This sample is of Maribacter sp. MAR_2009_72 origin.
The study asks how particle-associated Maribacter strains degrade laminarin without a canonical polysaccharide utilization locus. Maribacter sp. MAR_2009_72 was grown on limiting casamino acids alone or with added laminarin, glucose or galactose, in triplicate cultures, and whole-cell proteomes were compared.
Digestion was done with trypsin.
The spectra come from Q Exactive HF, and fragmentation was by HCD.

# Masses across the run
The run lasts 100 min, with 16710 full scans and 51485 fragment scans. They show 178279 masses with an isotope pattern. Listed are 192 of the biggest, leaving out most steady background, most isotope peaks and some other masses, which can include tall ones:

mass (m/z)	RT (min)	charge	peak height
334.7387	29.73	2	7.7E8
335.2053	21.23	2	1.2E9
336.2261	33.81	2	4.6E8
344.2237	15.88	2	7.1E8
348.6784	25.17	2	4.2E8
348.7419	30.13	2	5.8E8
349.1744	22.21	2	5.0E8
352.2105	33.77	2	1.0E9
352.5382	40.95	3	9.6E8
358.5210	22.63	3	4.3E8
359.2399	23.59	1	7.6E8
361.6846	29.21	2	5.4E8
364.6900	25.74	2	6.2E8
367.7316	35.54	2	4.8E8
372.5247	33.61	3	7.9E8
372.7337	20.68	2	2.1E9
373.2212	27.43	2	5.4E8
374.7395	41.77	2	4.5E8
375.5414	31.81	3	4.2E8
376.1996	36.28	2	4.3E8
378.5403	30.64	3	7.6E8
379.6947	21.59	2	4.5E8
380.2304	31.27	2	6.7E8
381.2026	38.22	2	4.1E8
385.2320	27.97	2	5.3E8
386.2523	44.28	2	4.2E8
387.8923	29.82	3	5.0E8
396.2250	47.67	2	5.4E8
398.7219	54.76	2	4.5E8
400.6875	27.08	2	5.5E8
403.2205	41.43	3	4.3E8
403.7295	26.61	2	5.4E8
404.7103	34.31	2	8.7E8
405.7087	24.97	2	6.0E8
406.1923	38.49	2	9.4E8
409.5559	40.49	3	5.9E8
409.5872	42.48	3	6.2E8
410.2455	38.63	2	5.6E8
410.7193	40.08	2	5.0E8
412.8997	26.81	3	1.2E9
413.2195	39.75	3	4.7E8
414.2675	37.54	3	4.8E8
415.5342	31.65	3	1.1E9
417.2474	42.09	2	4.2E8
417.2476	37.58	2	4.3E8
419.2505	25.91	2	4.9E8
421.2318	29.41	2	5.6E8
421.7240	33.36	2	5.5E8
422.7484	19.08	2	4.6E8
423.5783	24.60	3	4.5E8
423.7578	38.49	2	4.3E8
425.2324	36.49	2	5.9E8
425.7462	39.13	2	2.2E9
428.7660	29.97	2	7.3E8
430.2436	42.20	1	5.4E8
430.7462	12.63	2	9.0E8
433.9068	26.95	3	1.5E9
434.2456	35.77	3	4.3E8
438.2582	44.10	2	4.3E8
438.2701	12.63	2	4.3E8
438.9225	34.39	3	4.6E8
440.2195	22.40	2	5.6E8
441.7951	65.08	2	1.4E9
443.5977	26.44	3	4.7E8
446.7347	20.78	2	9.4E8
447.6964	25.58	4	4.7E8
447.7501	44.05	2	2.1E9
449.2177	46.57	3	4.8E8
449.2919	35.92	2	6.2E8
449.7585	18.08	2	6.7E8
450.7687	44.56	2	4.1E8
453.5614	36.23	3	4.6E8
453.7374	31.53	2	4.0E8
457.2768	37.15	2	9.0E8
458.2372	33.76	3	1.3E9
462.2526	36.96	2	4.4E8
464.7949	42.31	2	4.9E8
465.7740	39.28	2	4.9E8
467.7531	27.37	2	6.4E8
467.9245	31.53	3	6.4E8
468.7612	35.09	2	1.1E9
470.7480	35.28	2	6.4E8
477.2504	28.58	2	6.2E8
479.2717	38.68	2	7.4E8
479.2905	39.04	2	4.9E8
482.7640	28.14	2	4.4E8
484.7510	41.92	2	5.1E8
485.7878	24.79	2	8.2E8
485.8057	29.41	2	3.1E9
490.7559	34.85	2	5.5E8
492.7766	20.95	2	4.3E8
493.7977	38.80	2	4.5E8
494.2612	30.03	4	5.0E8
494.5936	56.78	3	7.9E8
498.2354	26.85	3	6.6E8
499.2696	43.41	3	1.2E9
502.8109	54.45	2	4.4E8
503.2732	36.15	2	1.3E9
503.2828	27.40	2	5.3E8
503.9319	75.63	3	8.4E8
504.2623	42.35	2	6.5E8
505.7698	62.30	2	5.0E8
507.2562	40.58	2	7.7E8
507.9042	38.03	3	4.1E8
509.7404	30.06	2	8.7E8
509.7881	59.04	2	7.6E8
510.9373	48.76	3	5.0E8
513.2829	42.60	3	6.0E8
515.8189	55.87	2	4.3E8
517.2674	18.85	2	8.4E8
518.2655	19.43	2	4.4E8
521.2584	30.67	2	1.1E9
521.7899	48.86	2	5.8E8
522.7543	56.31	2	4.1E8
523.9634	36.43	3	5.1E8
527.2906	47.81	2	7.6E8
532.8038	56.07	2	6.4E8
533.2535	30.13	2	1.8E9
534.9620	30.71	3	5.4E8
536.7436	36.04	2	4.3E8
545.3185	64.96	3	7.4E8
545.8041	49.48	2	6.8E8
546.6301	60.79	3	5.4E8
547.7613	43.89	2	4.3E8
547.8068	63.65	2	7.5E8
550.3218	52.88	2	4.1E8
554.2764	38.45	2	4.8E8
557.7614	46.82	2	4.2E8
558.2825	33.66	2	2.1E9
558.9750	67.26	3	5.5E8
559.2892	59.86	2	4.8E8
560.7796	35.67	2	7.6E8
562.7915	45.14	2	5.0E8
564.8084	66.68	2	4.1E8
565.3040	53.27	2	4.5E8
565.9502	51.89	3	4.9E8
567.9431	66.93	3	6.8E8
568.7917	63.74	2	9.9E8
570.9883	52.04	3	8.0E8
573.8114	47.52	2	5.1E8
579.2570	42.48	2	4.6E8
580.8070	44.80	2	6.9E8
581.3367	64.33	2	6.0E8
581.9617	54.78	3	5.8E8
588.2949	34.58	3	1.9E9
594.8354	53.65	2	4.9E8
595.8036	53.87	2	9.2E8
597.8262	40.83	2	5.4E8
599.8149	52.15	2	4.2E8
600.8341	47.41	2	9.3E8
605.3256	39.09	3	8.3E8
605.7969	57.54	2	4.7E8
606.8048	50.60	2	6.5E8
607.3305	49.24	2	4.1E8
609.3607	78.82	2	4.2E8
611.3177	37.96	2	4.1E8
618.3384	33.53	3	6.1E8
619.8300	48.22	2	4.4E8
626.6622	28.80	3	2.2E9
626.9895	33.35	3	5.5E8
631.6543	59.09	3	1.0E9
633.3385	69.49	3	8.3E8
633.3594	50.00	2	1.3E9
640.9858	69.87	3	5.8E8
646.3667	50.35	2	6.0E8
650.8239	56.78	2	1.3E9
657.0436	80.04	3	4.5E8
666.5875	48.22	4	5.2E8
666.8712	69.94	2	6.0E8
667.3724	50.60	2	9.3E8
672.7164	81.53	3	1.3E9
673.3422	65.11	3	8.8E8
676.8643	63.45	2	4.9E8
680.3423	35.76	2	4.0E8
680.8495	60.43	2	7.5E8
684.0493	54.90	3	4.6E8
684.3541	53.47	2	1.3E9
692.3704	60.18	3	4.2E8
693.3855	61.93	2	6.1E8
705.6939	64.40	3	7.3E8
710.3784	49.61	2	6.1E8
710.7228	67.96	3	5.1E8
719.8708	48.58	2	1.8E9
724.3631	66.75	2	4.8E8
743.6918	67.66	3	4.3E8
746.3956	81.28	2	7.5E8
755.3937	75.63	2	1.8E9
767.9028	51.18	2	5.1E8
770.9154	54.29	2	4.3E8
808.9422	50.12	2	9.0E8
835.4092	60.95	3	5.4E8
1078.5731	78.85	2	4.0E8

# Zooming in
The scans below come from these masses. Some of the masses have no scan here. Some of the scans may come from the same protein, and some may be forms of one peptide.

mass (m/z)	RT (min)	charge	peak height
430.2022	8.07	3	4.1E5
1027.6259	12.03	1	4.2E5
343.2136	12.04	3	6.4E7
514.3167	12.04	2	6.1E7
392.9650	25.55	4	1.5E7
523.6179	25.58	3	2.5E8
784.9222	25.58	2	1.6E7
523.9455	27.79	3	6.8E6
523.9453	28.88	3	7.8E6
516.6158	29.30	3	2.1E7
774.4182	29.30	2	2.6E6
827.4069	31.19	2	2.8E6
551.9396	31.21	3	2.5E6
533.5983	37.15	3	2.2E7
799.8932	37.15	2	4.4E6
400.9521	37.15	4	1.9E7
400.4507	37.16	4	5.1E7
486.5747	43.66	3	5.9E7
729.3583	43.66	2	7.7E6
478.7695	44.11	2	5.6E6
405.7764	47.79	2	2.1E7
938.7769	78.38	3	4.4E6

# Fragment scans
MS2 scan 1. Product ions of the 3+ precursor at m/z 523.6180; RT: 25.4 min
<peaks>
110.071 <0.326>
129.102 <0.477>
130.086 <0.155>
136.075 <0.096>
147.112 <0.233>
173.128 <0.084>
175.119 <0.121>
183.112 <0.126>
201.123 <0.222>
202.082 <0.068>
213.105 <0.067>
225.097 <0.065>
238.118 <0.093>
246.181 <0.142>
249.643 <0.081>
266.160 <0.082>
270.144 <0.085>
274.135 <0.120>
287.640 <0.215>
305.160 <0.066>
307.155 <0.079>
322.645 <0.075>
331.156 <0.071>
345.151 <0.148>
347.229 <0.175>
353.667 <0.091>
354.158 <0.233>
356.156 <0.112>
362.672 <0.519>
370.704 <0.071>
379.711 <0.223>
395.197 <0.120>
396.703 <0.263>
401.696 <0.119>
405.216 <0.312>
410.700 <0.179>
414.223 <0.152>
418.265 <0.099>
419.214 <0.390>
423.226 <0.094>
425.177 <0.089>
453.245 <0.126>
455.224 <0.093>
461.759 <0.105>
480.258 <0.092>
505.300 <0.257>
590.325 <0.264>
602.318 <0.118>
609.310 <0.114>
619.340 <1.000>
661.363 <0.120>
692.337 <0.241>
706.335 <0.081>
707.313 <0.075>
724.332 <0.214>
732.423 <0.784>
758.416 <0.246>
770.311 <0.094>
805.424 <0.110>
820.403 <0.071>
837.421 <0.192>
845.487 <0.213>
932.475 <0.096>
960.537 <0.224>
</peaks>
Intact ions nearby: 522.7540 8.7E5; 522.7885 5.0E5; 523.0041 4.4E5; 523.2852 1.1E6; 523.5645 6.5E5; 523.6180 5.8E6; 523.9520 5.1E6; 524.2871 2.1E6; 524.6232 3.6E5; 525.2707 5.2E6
Rank 1: HKNTQDLLNSATVK (0.99)
Peak annotations:
- immonium H, 110.071
- y1-H2O, 129.102
- y1-NH3, 130.086
- y1, 147.112
- y4-NH3^2, 201.123
- int(NS), 202.082
- y2, 246.181
- b2, 266.160
- b5^2, 305.160
- y3, 347.229
- b6-H2O^2, 353.667
- b6-NH3^2, 354.158
- b6^2, 362.672
- b7-NH3^2, 410.700
- y4, 418.265
- b7^2, 419.214
- y5, 505.300
- y6-NH3, 602.318
- b5, 609.310
- y6, 619.340
- b6-NH3, 707.313
- b6, 724.332
- y7, 732.423
- b7, 837.421
- y9, 960.537

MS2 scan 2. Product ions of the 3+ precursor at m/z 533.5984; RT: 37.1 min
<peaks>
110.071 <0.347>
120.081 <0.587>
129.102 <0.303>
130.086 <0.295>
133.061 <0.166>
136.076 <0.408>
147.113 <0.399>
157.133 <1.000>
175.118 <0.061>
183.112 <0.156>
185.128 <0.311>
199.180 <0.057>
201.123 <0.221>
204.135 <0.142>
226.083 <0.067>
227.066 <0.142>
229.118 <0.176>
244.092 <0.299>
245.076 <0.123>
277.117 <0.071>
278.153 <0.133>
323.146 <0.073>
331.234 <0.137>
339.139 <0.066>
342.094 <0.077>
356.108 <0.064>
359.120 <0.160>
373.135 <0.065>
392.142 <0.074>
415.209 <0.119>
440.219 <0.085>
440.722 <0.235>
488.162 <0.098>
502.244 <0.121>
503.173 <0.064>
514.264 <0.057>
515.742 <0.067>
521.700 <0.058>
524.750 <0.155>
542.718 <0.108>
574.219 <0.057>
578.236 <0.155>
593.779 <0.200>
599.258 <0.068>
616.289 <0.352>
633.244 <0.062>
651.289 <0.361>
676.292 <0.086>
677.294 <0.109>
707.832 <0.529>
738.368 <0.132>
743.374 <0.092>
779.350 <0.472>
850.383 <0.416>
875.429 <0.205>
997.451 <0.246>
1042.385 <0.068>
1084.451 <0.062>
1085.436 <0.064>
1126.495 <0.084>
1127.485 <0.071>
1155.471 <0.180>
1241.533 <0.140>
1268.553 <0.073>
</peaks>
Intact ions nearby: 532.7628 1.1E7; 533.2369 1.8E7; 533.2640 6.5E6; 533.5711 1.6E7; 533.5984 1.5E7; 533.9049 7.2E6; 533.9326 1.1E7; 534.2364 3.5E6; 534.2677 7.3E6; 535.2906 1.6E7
Rank 1: ALLDSSHHYEDAIK (0.99)
Peak annotations:
- immonium H, 110.071
- y1-H2O, 129.102
- y1-NH3, 130.086
- immonium Y, 136.076
- y1, 147.113
- a2, 157.133
- b2, 185.128
- y3, 331.234
- y10^2, 593.779
- y11^2, 651.289
- y12^2, 707.832
- y6, 738.368
- y7, 875.429
- b11, 1268.553

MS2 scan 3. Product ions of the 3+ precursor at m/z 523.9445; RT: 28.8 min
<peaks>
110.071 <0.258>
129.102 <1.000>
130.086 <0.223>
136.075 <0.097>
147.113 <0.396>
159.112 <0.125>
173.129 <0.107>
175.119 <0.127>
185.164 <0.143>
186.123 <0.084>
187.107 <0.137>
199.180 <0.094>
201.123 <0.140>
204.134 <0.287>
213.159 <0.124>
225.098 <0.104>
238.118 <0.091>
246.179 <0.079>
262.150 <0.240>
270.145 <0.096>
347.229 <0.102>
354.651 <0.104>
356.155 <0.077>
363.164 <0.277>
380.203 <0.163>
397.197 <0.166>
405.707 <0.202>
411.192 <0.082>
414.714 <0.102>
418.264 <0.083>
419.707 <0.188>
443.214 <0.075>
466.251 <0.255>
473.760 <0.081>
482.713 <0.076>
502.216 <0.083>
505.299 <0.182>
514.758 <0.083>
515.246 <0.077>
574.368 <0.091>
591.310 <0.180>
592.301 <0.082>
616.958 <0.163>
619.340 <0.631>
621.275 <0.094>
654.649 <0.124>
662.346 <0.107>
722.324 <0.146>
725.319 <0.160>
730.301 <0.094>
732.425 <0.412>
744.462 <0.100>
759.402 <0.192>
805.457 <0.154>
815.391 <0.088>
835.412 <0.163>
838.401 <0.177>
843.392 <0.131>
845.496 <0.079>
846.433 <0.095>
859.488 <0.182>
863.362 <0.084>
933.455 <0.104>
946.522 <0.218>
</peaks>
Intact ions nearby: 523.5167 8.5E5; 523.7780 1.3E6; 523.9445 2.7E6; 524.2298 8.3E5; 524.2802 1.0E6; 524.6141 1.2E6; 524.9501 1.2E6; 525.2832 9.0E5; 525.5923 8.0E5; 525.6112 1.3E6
Relative to scan 1, the neutral mass is about 0.98 Da heavier. The peaks in common include that scan's y1, y2, y3, y4, y5, y6 and y7. Moved by the same mass, divided by the ion's charge: that scan's b6 to 725.319, b6^2 to 363.164, b7 to 838.401, b7^2 to 419.707.
Rank 1: HKNTQ(+0.98)DLLNSATVK (0.60); alternatively HKN(+0.98)TQDLLNSATVK (0.35)
Positional isomers that this scan does not fully resolve.
Peak annotations, assuming the first:
- immonium H, 110.071
- y1-H2O, 129.102
- y1-NH3, 130.086
- y1, 147.113
- y4-NH3^2, 201.123
- y2, 246.179
- y3, 347.229
- b6-NH3^2, 354.651
- b6^2, 363.164
- b3, 380.203
- b7-NH3^2, 411.192
- y4, 418.264
- b7^2, 419.707
- y5, 505.299
- y6, 619.340
- b6, 725.319
- y7, 732.425
- b7, 838.401
- y8, 845.496

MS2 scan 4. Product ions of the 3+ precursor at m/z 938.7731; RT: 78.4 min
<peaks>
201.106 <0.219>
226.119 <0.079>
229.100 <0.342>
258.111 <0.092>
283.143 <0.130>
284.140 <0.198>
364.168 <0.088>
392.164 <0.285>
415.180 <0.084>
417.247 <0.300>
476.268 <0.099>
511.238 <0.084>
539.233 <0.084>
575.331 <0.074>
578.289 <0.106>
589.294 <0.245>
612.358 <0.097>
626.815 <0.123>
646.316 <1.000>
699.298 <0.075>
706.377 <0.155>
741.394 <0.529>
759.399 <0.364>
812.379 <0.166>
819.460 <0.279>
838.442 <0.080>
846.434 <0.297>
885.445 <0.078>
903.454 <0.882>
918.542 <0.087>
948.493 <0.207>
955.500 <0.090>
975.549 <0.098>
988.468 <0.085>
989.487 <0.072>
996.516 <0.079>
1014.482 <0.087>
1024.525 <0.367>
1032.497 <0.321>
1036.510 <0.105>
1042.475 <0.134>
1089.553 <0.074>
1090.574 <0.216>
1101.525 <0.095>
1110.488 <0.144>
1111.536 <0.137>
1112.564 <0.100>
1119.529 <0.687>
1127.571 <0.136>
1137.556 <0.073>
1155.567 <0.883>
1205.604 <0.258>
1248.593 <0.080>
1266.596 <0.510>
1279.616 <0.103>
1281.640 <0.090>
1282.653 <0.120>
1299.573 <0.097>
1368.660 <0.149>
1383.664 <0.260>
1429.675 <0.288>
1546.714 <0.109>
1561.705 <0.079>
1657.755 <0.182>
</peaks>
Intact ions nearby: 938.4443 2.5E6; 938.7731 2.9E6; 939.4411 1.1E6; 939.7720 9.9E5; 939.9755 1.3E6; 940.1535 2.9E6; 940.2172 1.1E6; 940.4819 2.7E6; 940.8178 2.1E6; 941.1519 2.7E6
Rank 1: LLTHFEPWMPMYFSEGSIGGDIER isolated at M+2 (0.99)
Source protein: Acyl-homoserine lactone (AHL) acylase PvdQ (SAMN05192540_0741, A0A1H4K3Y6, Maribacter dokdonensis)
Peak annotations:
- int(MP-CO), 201.106
- int(MP), 229.100
- int(PW), 284.140
- int(PMY), 392.164
- int(PWM), 415.180
- y3, 417.247
- int(PMYF), 539.233
- b9^2, 578.289
- y5, 589.294
- b10^2, 626.815
- y6, 646.316
- b6, 741.394
- y7, 759.399
- b7, 838.442
- y8, 846.434
- y9-H2O, 885.445
- y9, 903.454
- y10-H2O, 1014.482
- b8, 1024.525
- y10, 1032.497
- y11-H2O, 1101.525
- y11, 1119.529
- a9, 1127.571
- b9-H2O, 1137.556
- b9, 1155.567
- y12-H2O, 1248.593
- y12, 1266.596
- b11, 1383.664
- b12, 1546.714
- y15, 1657.755

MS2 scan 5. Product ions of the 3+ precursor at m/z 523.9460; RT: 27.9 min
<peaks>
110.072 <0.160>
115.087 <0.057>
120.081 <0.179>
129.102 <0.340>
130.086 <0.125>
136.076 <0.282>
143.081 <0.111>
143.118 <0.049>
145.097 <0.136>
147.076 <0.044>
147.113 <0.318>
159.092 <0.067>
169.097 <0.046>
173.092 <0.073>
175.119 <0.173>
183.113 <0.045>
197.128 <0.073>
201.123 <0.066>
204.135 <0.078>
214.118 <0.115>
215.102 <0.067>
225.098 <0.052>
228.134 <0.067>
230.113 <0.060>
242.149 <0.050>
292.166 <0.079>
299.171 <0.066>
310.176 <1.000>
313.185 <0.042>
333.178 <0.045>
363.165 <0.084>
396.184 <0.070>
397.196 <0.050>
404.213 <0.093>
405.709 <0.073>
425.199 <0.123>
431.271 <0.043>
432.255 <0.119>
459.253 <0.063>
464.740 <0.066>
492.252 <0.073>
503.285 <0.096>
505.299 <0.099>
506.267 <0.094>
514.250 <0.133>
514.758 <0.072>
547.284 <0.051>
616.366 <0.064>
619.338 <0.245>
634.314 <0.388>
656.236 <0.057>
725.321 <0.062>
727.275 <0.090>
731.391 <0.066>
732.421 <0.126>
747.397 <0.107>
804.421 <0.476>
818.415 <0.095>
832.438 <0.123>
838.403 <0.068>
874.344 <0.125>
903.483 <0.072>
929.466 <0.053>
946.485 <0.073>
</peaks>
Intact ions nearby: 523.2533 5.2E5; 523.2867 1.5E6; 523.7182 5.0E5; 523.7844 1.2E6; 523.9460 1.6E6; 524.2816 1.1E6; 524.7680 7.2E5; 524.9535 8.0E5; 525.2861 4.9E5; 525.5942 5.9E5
Compared with scan 1, this peptide measures about 0.98 Da heavier. Shared peaks include scan 1's y1, y5, y6 and y7. Moved by the same mass, divided by the ion's charge: that scan's b6 to 725.321, b6^2 to 363.165, b7 to 838.403.
Rank 1: HKN(+0.98)TQDLLNSATVK (0.55); alternatively HKNTQ(+0.98)DLLNSATVK (0.20)
Positional isomers that this scan does not fully resolve.
Peak annotations, assuming the first:
- immonium H, 110.072
- y1-H2O, 129.102
- y1-NH3, 130.086
- y1, 147.113
- y4-NH3^2, 201.123
- y6^2, 310.176
- b6^2, 363.165
- y5, 505.299
- y6, 619.338
- b6, 725.321
- y7, 732.421
- b7, 838.403

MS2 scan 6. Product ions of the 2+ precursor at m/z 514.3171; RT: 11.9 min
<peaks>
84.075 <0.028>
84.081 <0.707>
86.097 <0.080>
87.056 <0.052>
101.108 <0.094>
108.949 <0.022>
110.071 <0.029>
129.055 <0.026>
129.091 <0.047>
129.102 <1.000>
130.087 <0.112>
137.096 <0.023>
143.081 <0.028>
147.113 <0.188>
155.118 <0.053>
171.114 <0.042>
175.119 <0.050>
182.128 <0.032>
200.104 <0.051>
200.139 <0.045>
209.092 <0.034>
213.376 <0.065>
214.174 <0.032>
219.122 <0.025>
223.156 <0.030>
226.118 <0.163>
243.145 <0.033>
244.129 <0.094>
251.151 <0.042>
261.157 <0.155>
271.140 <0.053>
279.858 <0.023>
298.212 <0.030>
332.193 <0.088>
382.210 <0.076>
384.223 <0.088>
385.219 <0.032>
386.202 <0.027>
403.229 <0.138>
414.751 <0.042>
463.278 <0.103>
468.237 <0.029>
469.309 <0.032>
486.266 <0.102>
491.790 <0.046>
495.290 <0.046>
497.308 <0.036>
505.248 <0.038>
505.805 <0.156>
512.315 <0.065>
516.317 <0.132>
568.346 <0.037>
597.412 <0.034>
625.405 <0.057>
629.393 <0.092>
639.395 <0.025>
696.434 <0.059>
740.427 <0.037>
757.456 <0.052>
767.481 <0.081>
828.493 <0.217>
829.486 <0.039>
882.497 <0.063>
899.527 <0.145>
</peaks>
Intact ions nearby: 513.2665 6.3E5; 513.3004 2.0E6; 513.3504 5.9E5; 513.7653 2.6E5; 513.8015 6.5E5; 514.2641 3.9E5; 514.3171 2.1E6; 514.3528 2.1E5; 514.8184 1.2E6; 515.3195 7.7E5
Rank 1: KAAQIIAANK (0.99)
Peak annotations:
- immonium K-NH3, 84.081
- immonium L/I, 86.097
- immonium N, 87.056
- a1, 101.108
- y1-H2O, 129.102
- y1-NH3, 130.087
- int(AA), 143.081
- y1, 147.113
- b2-H2O, 182.128
- int(AQ), 200.104
- b2, 200.139
- y2-H2O, 243.145
- y2-NH3, 244.129
- y2, 261.157
- int(AAQ), 271.140
- int(IIA), 298.212
- y3, 332.193
- b4-NH3, 382.210
- int(AAQI), 384.223
- y4-H2O, 385.219
- y4-NH3, 386.202
- y4, 403.229
- y8^2, 414.751
- b5-NH3, 495.290
- prec-NH3^2, 505.805
- b5, 512.315
- y5, 516.317
- a6, 597.412
- b6, 625.405
- y6, 629.393
- b7, 696.434
- y7-NH3, 740.427
- y7, 757.456
- b8, 767.481
- y8, 828.493
- y9-NH3, 882.497
- y9, 899.527

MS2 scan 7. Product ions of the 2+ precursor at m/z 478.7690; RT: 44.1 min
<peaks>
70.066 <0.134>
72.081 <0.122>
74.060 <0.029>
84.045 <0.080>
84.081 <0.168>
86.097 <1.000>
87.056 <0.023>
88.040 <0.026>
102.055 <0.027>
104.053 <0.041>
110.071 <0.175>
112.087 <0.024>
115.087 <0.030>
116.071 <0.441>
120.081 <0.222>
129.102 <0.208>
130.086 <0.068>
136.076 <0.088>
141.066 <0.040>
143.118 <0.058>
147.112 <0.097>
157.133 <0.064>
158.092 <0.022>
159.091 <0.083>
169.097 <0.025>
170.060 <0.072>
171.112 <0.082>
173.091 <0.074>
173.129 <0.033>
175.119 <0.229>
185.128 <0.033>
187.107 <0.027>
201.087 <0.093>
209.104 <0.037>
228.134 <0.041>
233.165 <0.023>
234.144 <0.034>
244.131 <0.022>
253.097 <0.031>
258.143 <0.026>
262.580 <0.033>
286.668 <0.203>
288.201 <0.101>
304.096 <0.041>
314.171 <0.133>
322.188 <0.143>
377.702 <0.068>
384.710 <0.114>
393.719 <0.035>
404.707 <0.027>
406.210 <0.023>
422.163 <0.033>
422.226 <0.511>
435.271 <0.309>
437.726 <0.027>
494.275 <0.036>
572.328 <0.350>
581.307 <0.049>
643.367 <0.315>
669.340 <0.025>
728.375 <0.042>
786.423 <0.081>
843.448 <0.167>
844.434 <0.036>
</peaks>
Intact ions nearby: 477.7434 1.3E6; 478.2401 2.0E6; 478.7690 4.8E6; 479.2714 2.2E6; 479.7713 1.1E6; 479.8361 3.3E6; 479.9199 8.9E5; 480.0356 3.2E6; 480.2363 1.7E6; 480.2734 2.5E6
Rank 1: EAIAHLFR (0.99)
Source protein: Glutamyl-tRNA reductase (hemA, A0A223V4K7, Maribacter cobaltidurans)
Peak annotations:
- immonium E-H2O, 84.045
- immonium L/I, 86.097
- a1, 102.055
- immonium H, 110.071
- immonium R-NH3, 112.087
- immonium F, 120.081
- int(AI-CO), 157.133
- y1-NH3, 158.092
- a2, 173.091
- y1, 175.119
- int(AI), 185.128
- b2, 201.087
- int(AH), 209.104
- y4^2, 286.668
- b3, 314.171
- y2, 322.188
- y3, 435.271
- y4, 572.328
- y5, 643.367

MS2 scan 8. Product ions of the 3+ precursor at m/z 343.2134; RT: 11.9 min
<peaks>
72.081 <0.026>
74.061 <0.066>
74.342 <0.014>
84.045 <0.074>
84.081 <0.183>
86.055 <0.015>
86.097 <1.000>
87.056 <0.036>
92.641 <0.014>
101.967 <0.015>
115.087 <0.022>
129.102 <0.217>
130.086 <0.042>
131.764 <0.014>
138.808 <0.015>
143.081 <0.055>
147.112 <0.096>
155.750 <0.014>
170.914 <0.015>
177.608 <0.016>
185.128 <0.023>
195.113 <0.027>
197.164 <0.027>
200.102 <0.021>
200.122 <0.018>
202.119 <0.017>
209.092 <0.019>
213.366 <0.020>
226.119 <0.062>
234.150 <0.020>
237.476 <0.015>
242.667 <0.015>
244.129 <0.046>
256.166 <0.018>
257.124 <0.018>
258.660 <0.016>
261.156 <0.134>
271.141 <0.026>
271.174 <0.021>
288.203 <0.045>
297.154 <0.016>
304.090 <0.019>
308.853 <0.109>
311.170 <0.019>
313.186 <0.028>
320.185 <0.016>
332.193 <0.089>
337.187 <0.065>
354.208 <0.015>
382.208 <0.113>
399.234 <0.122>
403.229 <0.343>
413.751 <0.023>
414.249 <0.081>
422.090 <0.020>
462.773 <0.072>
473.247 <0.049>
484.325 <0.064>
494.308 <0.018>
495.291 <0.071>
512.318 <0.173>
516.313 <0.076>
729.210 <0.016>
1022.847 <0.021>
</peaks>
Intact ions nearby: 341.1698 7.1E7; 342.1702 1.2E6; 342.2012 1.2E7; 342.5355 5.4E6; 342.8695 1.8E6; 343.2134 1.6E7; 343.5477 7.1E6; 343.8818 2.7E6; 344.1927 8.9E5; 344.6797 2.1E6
The same neutral mass as scan 6, at another charge and at about the same time. Recurring here: scan 6's b5, y1, y2, y3, y4 and y5.
Rank 1: KAAQIIAANK (0.99)
Peak annotations:
- y1^2, 74.061
- immonium Q-NH3, 84.045
- immonium K-NH3, 84.081
- immonium L/I, 86.097
- immonium N, 87.056
- int(AA-CO), 115.087
- y1-H2O, 129.102
- y1-NH3, 130.086
- int(AA), 143.081
- y1, 147.112
- int(IA), 185.128
- int(AQ), 200.102
- b4^2, 200.122
- y4^2, 202.119
- y2-NH3, 244.129
- int(IAA), 256.166
- int(AAN), 257.124
- y5^2, 258.660
- y2, 261.156
- int(AAQ), 271.141
- b3, 271.174
- int(AQI), 313.186
- y3, 332.193
- b4-NH3, 382.208
- b4, 399.234
- y4, 403.229
- a5, 484.325
- b5-H2O, 494.308
- b5-NH3, 495.291
- b5, 512.318
- y5, 516.313

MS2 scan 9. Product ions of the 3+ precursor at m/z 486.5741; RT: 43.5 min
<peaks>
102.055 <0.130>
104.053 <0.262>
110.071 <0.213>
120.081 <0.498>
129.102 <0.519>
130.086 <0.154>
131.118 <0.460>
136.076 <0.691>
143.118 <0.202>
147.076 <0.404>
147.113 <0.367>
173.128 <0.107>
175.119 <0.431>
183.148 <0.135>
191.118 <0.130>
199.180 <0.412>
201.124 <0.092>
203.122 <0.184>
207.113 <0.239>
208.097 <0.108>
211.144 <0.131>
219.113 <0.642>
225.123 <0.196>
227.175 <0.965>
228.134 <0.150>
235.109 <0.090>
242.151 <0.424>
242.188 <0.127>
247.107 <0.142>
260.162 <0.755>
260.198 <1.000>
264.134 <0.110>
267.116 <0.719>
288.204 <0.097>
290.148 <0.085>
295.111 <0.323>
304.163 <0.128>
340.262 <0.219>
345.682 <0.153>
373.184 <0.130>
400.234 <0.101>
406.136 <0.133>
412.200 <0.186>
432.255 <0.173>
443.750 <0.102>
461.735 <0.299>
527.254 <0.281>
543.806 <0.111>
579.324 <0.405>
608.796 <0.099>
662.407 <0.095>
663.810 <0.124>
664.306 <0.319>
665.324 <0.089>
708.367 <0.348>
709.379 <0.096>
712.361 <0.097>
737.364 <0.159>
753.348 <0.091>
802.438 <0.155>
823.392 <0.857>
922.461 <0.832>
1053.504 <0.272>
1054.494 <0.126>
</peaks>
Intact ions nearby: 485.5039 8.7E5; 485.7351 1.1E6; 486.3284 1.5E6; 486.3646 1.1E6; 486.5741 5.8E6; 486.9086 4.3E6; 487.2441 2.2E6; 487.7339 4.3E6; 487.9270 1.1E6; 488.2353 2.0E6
Rank 1: IQYMVDEFKER (0.99)
Peak annotations:
- immonium E, 102.055
- immonium M, 104.053
- immonium F, 120.081
- immonium Y, 136.076
- y1, 175.119
- b2-NH3, 225.123
- b2, 242.151
- y2, 304.163
- y5-H2O^2, 345.682
- y6^2, 412.200
- y3, 432.255
- y7^2, 461.735
- y8^2, 527.254
- y4, 579.324
- y10-H2O^2, 663.810
- y10-NH3^2, 664.306
- y5, 708.367
- y6, 823.392
- y7, 922.461
- y8, 1053.504

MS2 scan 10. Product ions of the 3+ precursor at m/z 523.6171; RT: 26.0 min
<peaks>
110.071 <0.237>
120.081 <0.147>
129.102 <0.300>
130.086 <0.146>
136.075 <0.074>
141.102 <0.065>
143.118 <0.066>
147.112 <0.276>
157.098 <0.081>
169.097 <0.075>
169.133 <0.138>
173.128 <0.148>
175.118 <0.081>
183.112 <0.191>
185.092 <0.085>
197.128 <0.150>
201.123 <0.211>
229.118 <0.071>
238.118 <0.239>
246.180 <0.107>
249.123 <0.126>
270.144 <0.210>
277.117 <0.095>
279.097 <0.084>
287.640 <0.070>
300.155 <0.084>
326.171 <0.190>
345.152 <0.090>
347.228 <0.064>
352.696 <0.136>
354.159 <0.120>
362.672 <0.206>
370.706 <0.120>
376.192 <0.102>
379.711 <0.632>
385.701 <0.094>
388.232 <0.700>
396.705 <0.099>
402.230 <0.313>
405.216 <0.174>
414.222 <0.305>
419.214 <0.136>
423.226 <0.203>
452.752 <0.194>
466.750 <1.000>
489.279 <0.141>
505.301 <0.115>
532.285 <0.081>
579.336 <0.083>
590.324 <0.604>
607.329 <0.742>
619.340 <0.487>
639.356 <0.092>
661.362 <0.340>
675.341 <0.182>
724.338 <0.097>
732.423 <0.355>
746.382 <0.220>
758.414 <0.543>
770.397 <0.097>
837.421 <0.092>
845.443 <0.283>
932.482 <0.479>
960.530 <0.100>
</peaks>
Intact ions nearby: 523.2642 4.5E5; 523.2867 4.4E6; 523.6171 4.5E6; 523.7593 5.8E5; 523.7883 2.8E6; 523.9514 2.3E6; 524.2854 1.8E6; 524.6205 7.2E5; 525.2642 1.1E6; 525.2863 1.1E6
The same precursor as scan 1. The peaks in common include scan 1's b7^2, y1, y2, y3, y5, y6, y7 and y9.
Rank 1: HKNTQDLLNSATVK (0.99)
Peak annotations:
- immonium H, 110.071
- y1-H2O, 129.102
- y1-NH3, 130.086
- y1, 147.112
- y4-NH3^2, 201.123
- y2, 246.180
- y3, 347.228
- b6-NH3^2, 354.159
- b6^2, 362.672
- b7^2, 419.214
- b8-H2O^2, 466.750
- y5, 505.301
- y6, 619.340
- b6, 724.338
- y7, 732.423
- b7, 837.421
- y9, 960.530

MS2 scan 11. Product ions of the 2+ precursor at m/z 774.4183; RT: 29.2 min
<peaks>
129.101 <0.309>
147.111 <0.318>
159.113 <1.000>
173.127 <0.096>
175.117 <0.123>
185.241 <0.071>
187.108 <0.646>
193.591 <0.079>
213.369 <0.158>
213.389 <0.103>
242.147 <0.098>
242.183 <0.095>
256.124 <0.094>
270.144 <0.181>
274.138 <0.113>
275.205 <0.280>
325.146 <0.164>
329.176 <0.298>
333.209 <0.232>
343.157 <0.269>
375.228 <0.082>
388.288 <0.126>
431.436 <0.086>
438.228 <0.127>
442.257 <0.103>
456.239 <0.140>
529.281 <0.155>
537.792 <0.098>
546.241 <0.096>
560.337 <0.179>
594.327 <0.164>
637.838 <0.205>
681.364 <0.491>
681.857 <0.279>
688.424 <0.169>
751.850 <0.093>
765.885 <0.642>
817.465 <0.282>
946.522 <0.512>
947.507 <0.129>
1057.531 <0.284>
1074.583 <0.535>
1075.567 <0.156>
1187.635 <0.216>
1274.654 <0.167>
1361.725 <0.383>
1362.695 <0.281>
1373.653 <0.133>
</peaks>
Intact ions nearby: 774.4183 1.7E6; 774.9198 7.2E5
Rank 1: SVSSLQEENSVLKK (0.99)
Peak annotations:
- y1-H2O, 129.101
- y1, 147.111
- a2, 159.113
- b2, 187.108
- int(LQ), 242.147
- int(LK), 242.183
- b3, 274.138
- y2, 275.205
- b4-H2O, 343.157
- y3, 388.288
- b5-H2O, 456.239
- y9-NH3^2, 529.281
- y9^2, 537.792
- y10^2, 594.327
- y12^2, 681.364
- y6, 688.424
- y7, 817.465
- y8, 946.522
- y9, 1074.583
- y12, 1361.725

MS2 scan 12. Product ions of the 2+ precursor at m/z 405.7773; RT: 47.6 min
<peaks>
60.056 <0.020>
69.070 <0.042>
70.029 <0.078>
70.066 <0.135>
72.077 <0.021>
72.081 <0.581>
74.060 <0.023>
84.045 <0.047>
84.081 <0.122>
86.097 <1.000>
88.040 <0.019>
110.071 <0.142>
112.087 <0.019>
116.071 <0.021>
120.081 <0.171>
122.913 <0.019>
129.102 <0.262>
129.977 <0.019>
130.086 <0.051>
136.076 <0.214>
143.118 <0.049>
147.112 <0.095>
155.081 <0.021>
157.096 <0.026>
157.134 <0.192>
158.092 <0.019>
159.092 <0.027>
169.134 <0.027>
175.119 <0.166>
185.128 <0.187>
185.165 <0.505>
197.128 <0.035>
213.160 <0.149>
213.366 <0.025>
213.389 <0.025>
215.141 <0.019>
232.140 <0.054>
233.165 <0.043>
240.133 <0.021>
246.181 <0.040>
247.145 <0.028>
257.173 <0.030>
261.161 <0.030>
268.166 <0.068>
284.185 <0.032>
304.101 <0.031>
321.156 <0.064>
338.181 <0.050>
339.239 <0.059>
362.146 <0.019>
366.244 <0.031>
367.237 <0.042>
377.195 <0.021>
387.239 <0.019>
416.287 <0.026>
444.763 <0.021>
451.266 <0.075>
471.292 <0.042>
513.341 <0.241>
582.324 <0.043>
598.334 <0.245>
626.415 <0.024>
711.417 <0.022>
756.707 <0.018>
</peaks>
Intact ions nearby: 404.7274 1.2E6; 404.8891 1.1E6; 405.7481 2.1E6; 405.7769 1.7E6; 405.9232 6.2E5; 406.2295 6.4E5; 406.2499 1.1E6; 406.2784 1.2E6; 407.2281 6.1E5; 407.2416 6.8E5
Rank 1: ALIPGLVK (0.98)
Source protein: Acyl-homoserine lactone (AHL) acylase PvdQ (SAMN05192540_0741, A0A1H4K3Y6, Maribacter dokdonensis)
Peak annotations:
- immonium P, 70.066
- immonium V, 72.081
- immonium K-NH3, 84.081
- immonium L/I, 86.097
- y1-H2O, 129.102
- y1-NH3, 130.086
- y1, 147.112
- int(PG), 155.081
- a2, 157.134
- b2, 185.128
- int(LV-CO), 185.165
- int(LV), 213.160
- y2, 246.181
- y5^2, 257.173
- int(IPG), 268.166
- int(PGLV), 367.237
- y4, 416.287
- y5, 513.341

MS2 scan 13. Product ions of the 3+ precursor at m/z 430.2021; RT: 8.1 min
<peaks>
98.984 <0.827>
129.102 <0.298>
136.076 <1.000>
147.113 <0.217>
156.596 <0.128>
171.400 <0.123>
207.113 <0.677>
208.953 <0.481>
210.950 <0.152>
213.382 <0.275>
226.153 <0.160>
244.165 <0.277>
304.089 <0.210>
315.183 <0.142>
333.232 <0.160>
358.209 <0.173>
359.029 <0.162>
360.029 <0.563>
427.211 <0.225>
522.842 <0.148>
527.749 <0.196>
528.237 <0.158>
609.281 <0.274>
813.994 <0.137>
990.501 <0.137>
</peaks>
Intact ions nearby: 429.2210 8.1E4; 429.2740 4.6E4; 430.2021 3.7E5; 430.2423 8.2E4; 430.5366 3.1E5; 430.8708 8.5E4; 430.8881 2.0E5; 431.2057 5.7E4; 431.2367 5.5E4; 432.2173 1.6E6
Rank 1: AYNSHDDKNPK (0.98)
Source protein: Acyl-homoserine lactone (AHL) acylase PvdQ (SAMN05192540_0741, A0A1H4K3Y6, Maribacter dokdonensis)
Peak annotations:
- y1-H2O, 129.102
- immonium Y, 136.076
- y1, 147.113
- a2, 207.113
- y2-H2O, 226.153
- y2, 244.165
- y3, 358.209
- y7^2, 427.211
- y9^2, 527.749
- y10^2, 609.281

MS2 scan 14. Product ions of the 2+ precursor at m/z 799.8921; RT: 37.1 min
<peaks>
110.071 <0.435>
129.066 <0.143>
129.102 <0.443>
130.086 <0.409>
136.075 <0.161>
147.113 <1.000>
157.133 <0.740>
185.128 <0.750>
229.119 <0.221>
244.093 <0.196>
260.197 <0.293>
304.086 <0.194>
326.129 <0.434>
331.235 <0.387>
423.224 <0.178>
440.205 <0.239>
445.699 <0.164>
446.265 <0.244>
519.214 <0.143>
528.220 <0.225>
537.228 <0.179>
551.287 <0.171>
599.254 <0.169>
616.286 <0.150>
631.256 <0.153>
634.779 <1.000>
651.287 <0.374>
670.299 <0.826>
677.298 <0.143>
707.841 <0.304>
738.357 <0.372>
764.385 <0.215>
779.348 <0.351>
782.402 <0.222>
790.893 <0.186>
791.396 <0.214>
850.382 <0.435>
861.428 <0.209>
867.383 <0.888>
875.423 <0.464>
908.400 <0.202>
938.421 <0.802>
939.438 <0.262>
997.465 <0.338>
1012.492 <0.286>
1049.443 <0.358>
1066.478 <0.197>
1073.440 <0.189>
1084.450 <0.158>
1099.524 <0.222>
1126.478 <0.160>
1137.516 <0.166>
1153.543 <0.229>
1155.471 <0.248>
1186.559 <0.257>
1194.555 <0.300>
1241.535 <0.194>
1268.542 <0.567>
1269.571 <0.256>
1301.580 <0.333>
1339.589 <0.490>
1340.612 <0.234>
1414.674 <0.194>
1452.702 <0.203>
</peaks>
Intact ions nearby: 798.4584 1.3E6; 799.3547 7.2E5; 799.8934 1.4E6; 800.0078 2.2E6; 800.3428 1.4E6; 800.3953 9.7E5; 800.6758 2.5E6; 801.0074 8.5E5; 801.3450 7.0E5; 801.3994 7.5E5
Same neutral mass as scan 2, at another charge and at about the same time. Shared peaks include scan 2's b2, b11, y1, y3, y6, y7, y11^2 and y12^2.
Rank 1: ALLDSSHHYEDAIK (0.99)
Peak annotations:
- immonium H, 110.071
- y1-H2O, 129.102
- y1-NH3, 130.086
- immonium Y, 136.075
- y1, 147.113
- a2, 157.133
- b2, 185.128
- int(LD), 229.119
- y2, 260.197
- y3, 331.235
- y4, 446.265
- b11^2, 634.779
- y11^2, 651.287
- b12^2, 670.299
- y12^2, 707.841
- y6, 738.357
- y13^2, 764.385
- prec-H2O^2, 790.893
- prec-NH3^2, 791.396
- b8, 861.428
- y7, 875.423
- y8, 1012.492
- y9, 1099.524
- b10, 1153.543
- y10, 1186.559
- b11, 1268.542
- y11, 1301.580
- b12, 1339.589
- y12, 1414.674
- b13, 1452.702

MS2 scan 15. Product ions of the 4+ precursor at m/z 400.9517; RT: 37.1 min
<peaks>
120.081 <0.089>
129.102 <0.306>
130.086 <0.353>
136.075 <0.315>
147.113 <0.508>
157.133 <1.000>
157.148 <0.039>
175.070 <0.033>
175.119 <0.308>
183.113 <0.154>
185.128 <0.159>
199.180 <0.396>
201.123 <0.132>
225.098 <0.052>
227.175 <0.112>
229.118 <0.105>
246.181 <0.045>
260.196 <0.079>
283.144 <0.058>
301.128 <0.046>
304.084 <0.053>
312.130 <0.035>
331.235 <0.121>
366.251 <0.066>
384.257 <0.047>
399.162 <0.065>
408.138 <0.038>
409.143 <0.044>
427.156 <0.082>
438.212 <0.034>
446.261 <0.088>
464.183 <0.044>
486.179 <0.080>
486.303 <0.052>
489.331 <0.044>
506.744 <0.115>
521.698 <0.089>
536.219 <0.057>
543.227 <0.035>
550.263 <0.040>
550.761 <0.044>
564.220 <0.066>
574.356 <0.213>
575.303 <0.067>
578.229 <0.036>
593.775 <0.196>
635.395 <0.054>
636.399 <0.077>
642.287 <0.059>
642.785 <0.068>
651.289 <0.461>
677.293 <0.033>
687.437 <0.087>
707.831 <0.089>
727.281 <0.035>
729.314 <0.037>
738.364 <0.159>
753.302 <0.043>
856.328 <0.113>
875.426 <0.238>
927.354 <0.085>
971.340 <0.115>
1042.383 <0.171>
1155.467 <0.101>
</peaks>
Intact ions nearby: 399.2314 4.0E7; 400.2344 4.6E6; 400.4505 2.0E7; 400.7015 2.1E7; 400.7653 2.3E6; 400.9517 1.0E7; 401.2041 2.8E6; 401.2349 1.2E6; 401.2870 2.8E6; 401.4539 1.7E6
Rank 1: ALLDSSHHYEDAIK isolated at M+2 (0.99)
Peak annotations:
- y1-H2O, 129.102
- y1-NH3, 130.086
- immonium Y, 136.075
- y1, 147.113
- a2, 157.133
- int(SS), 175.070
- b2, 185.128
- int(LL-CO), 199.180
- int(LD-CO), 201.123
- int(SH), 225.098
- int(LL), 227.175
- int(LD), 229.118
- y2, 260.196
- int(HY), 301.128
- int(SSH), 312.130
- y3, 331.235
- int(YED), 408.138
- int(DSSH), 427.156
- y7^2, 438.212
- y4, 446.261
- y8^2, 506.744
- y9^2, 550.263
- y9^2 isotope, 550.761
- y5, 575.303
- y10^2, 593.775
- y11-H2O^2, 642.287
- y11-H2O^2 isotope, 642.785
- y11^2, 651.289
- y12^2, 707.831
- y6, 738.364
- y7, 875.426

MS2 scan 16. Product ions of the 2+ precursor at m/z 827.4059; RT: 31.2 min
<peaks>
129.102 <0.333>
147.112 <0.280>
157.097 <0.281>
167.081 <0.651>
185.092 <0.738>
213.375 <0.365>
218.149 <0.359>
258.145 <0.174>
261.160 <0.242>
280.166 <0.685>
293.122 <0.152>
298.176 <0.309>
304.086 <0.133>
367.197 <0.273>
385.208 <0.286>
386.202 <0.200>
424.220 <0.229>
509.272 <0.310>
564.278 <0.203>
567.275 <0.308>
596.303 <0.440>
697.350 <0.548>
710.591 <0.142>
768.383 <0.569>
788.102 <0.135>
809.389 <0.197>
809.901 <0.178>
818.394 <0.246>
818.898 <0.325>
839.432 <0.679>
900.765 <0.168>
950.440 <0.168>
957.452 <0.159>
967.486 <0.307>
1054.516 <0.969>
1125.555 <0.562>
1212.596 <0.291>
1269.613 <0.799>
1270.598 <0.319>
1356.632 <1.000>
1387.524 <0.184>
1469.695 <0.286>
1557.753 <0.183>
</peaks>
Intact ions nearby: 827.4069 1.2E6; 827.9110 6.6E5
Rank 1: PSLSGSASQAATSYQAK (0.99)
Peak annotations:
- y1-H2O, 129.102
- y1, 147.112
- a2, 157.097
- b2-H2O, 167.081
- b2, 185.092
- y2, 218.149
- int(LSG), 258.145
- b3-H2O, 280.166
- b3, 298.176
- b4-H2O, 367.197
- b4, 385.208
- b5-H2O, 424.220
- y4, 509.272
- y5, 596.303
- y6, 697.350
- y7, 768.383
- prec-H2O^2, 818.394
- prec-NH3^2, 818.898
- y8, 839.432
- y9-NH3, 950.440
- b11, 957.452
- y9, 967.486
- y10, 1054.516
- y11, 1125.555
- y12, 1212.596
- y13, 1269.613
- y14, 1356.632
- y15, 1469.695

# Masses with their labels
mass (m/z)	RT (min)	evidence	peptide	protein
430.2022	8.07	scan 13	AYNSHDDKNPK	Acyl-homoserine lactone (AHL) acylase PvdQ (A0A1H4K3Y6)
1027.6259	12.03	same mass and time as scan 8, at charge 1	KAAQIIAANK	-
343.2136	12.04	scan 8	KAAQIIAANK	-
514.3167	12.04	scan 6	KAAQIIAANK	-
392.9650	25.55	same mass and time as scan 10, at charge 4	HKNTQDLLNSATVK	-
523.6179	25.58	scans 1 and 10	HKNTQDLLNSATVK	-
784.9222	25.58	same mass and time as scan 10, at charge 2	HKNTQDLLNSATVK	-
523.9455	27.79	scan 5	HKN(+0.98)TQDLLNSATVK (uncertain)	-
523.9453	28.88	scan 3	HKNTQ(+0.98)DLLNSATVK (site uncertain)	-
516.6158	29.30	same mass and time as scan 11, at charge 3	SVSSLQEENSVLKK	-
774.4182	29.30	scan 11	SVSSLQEENSVLKK	-
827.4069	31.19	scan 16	PSLSGSASQAATSYQAK	-
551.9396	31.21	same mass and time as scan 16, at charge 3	PSLSGSASQAATSYQAK	-
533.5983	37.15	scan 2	ALLDSSHHYEDAIK	-
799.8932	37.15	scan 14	ALLDSSHHYEDAIK	-
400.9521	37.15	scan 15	ALLDSSHHYEDAIK isolated at M+2	-
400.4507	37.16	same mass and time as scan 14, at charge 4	ALLDSSHHYEDAIK	-
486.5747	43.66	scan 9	IQYMVDEFKER	-
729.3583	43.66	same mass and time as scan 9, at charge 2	IQYMVDEFKER	-
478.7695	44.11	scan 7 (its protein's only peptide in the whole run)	EAIAHLFR	hemA (rests on one peptide)
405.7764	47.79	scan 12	ALIPGLVK	Acyl-homoserine lactone (AHL) acylase PvdQ (A0A1H4K3Y6)
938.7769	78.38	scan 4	LLTHFEPWMPMYFSEGSIGGDIER isolated at M+2	Acyl-homoserine lactone (AHL) acylase PvdQ (A0A1H4K3Y6)

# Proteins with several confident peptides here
- Scans 4, 12 and 13: 3 peptides of Acyl-homoserine lactone (AHL) acylase PvdQ (SAMN05192540_0741, A0A1H4K3Y6, Maribacter dokdonensis). These scans cover residues 143-166 and 504-522 of its 726 residues.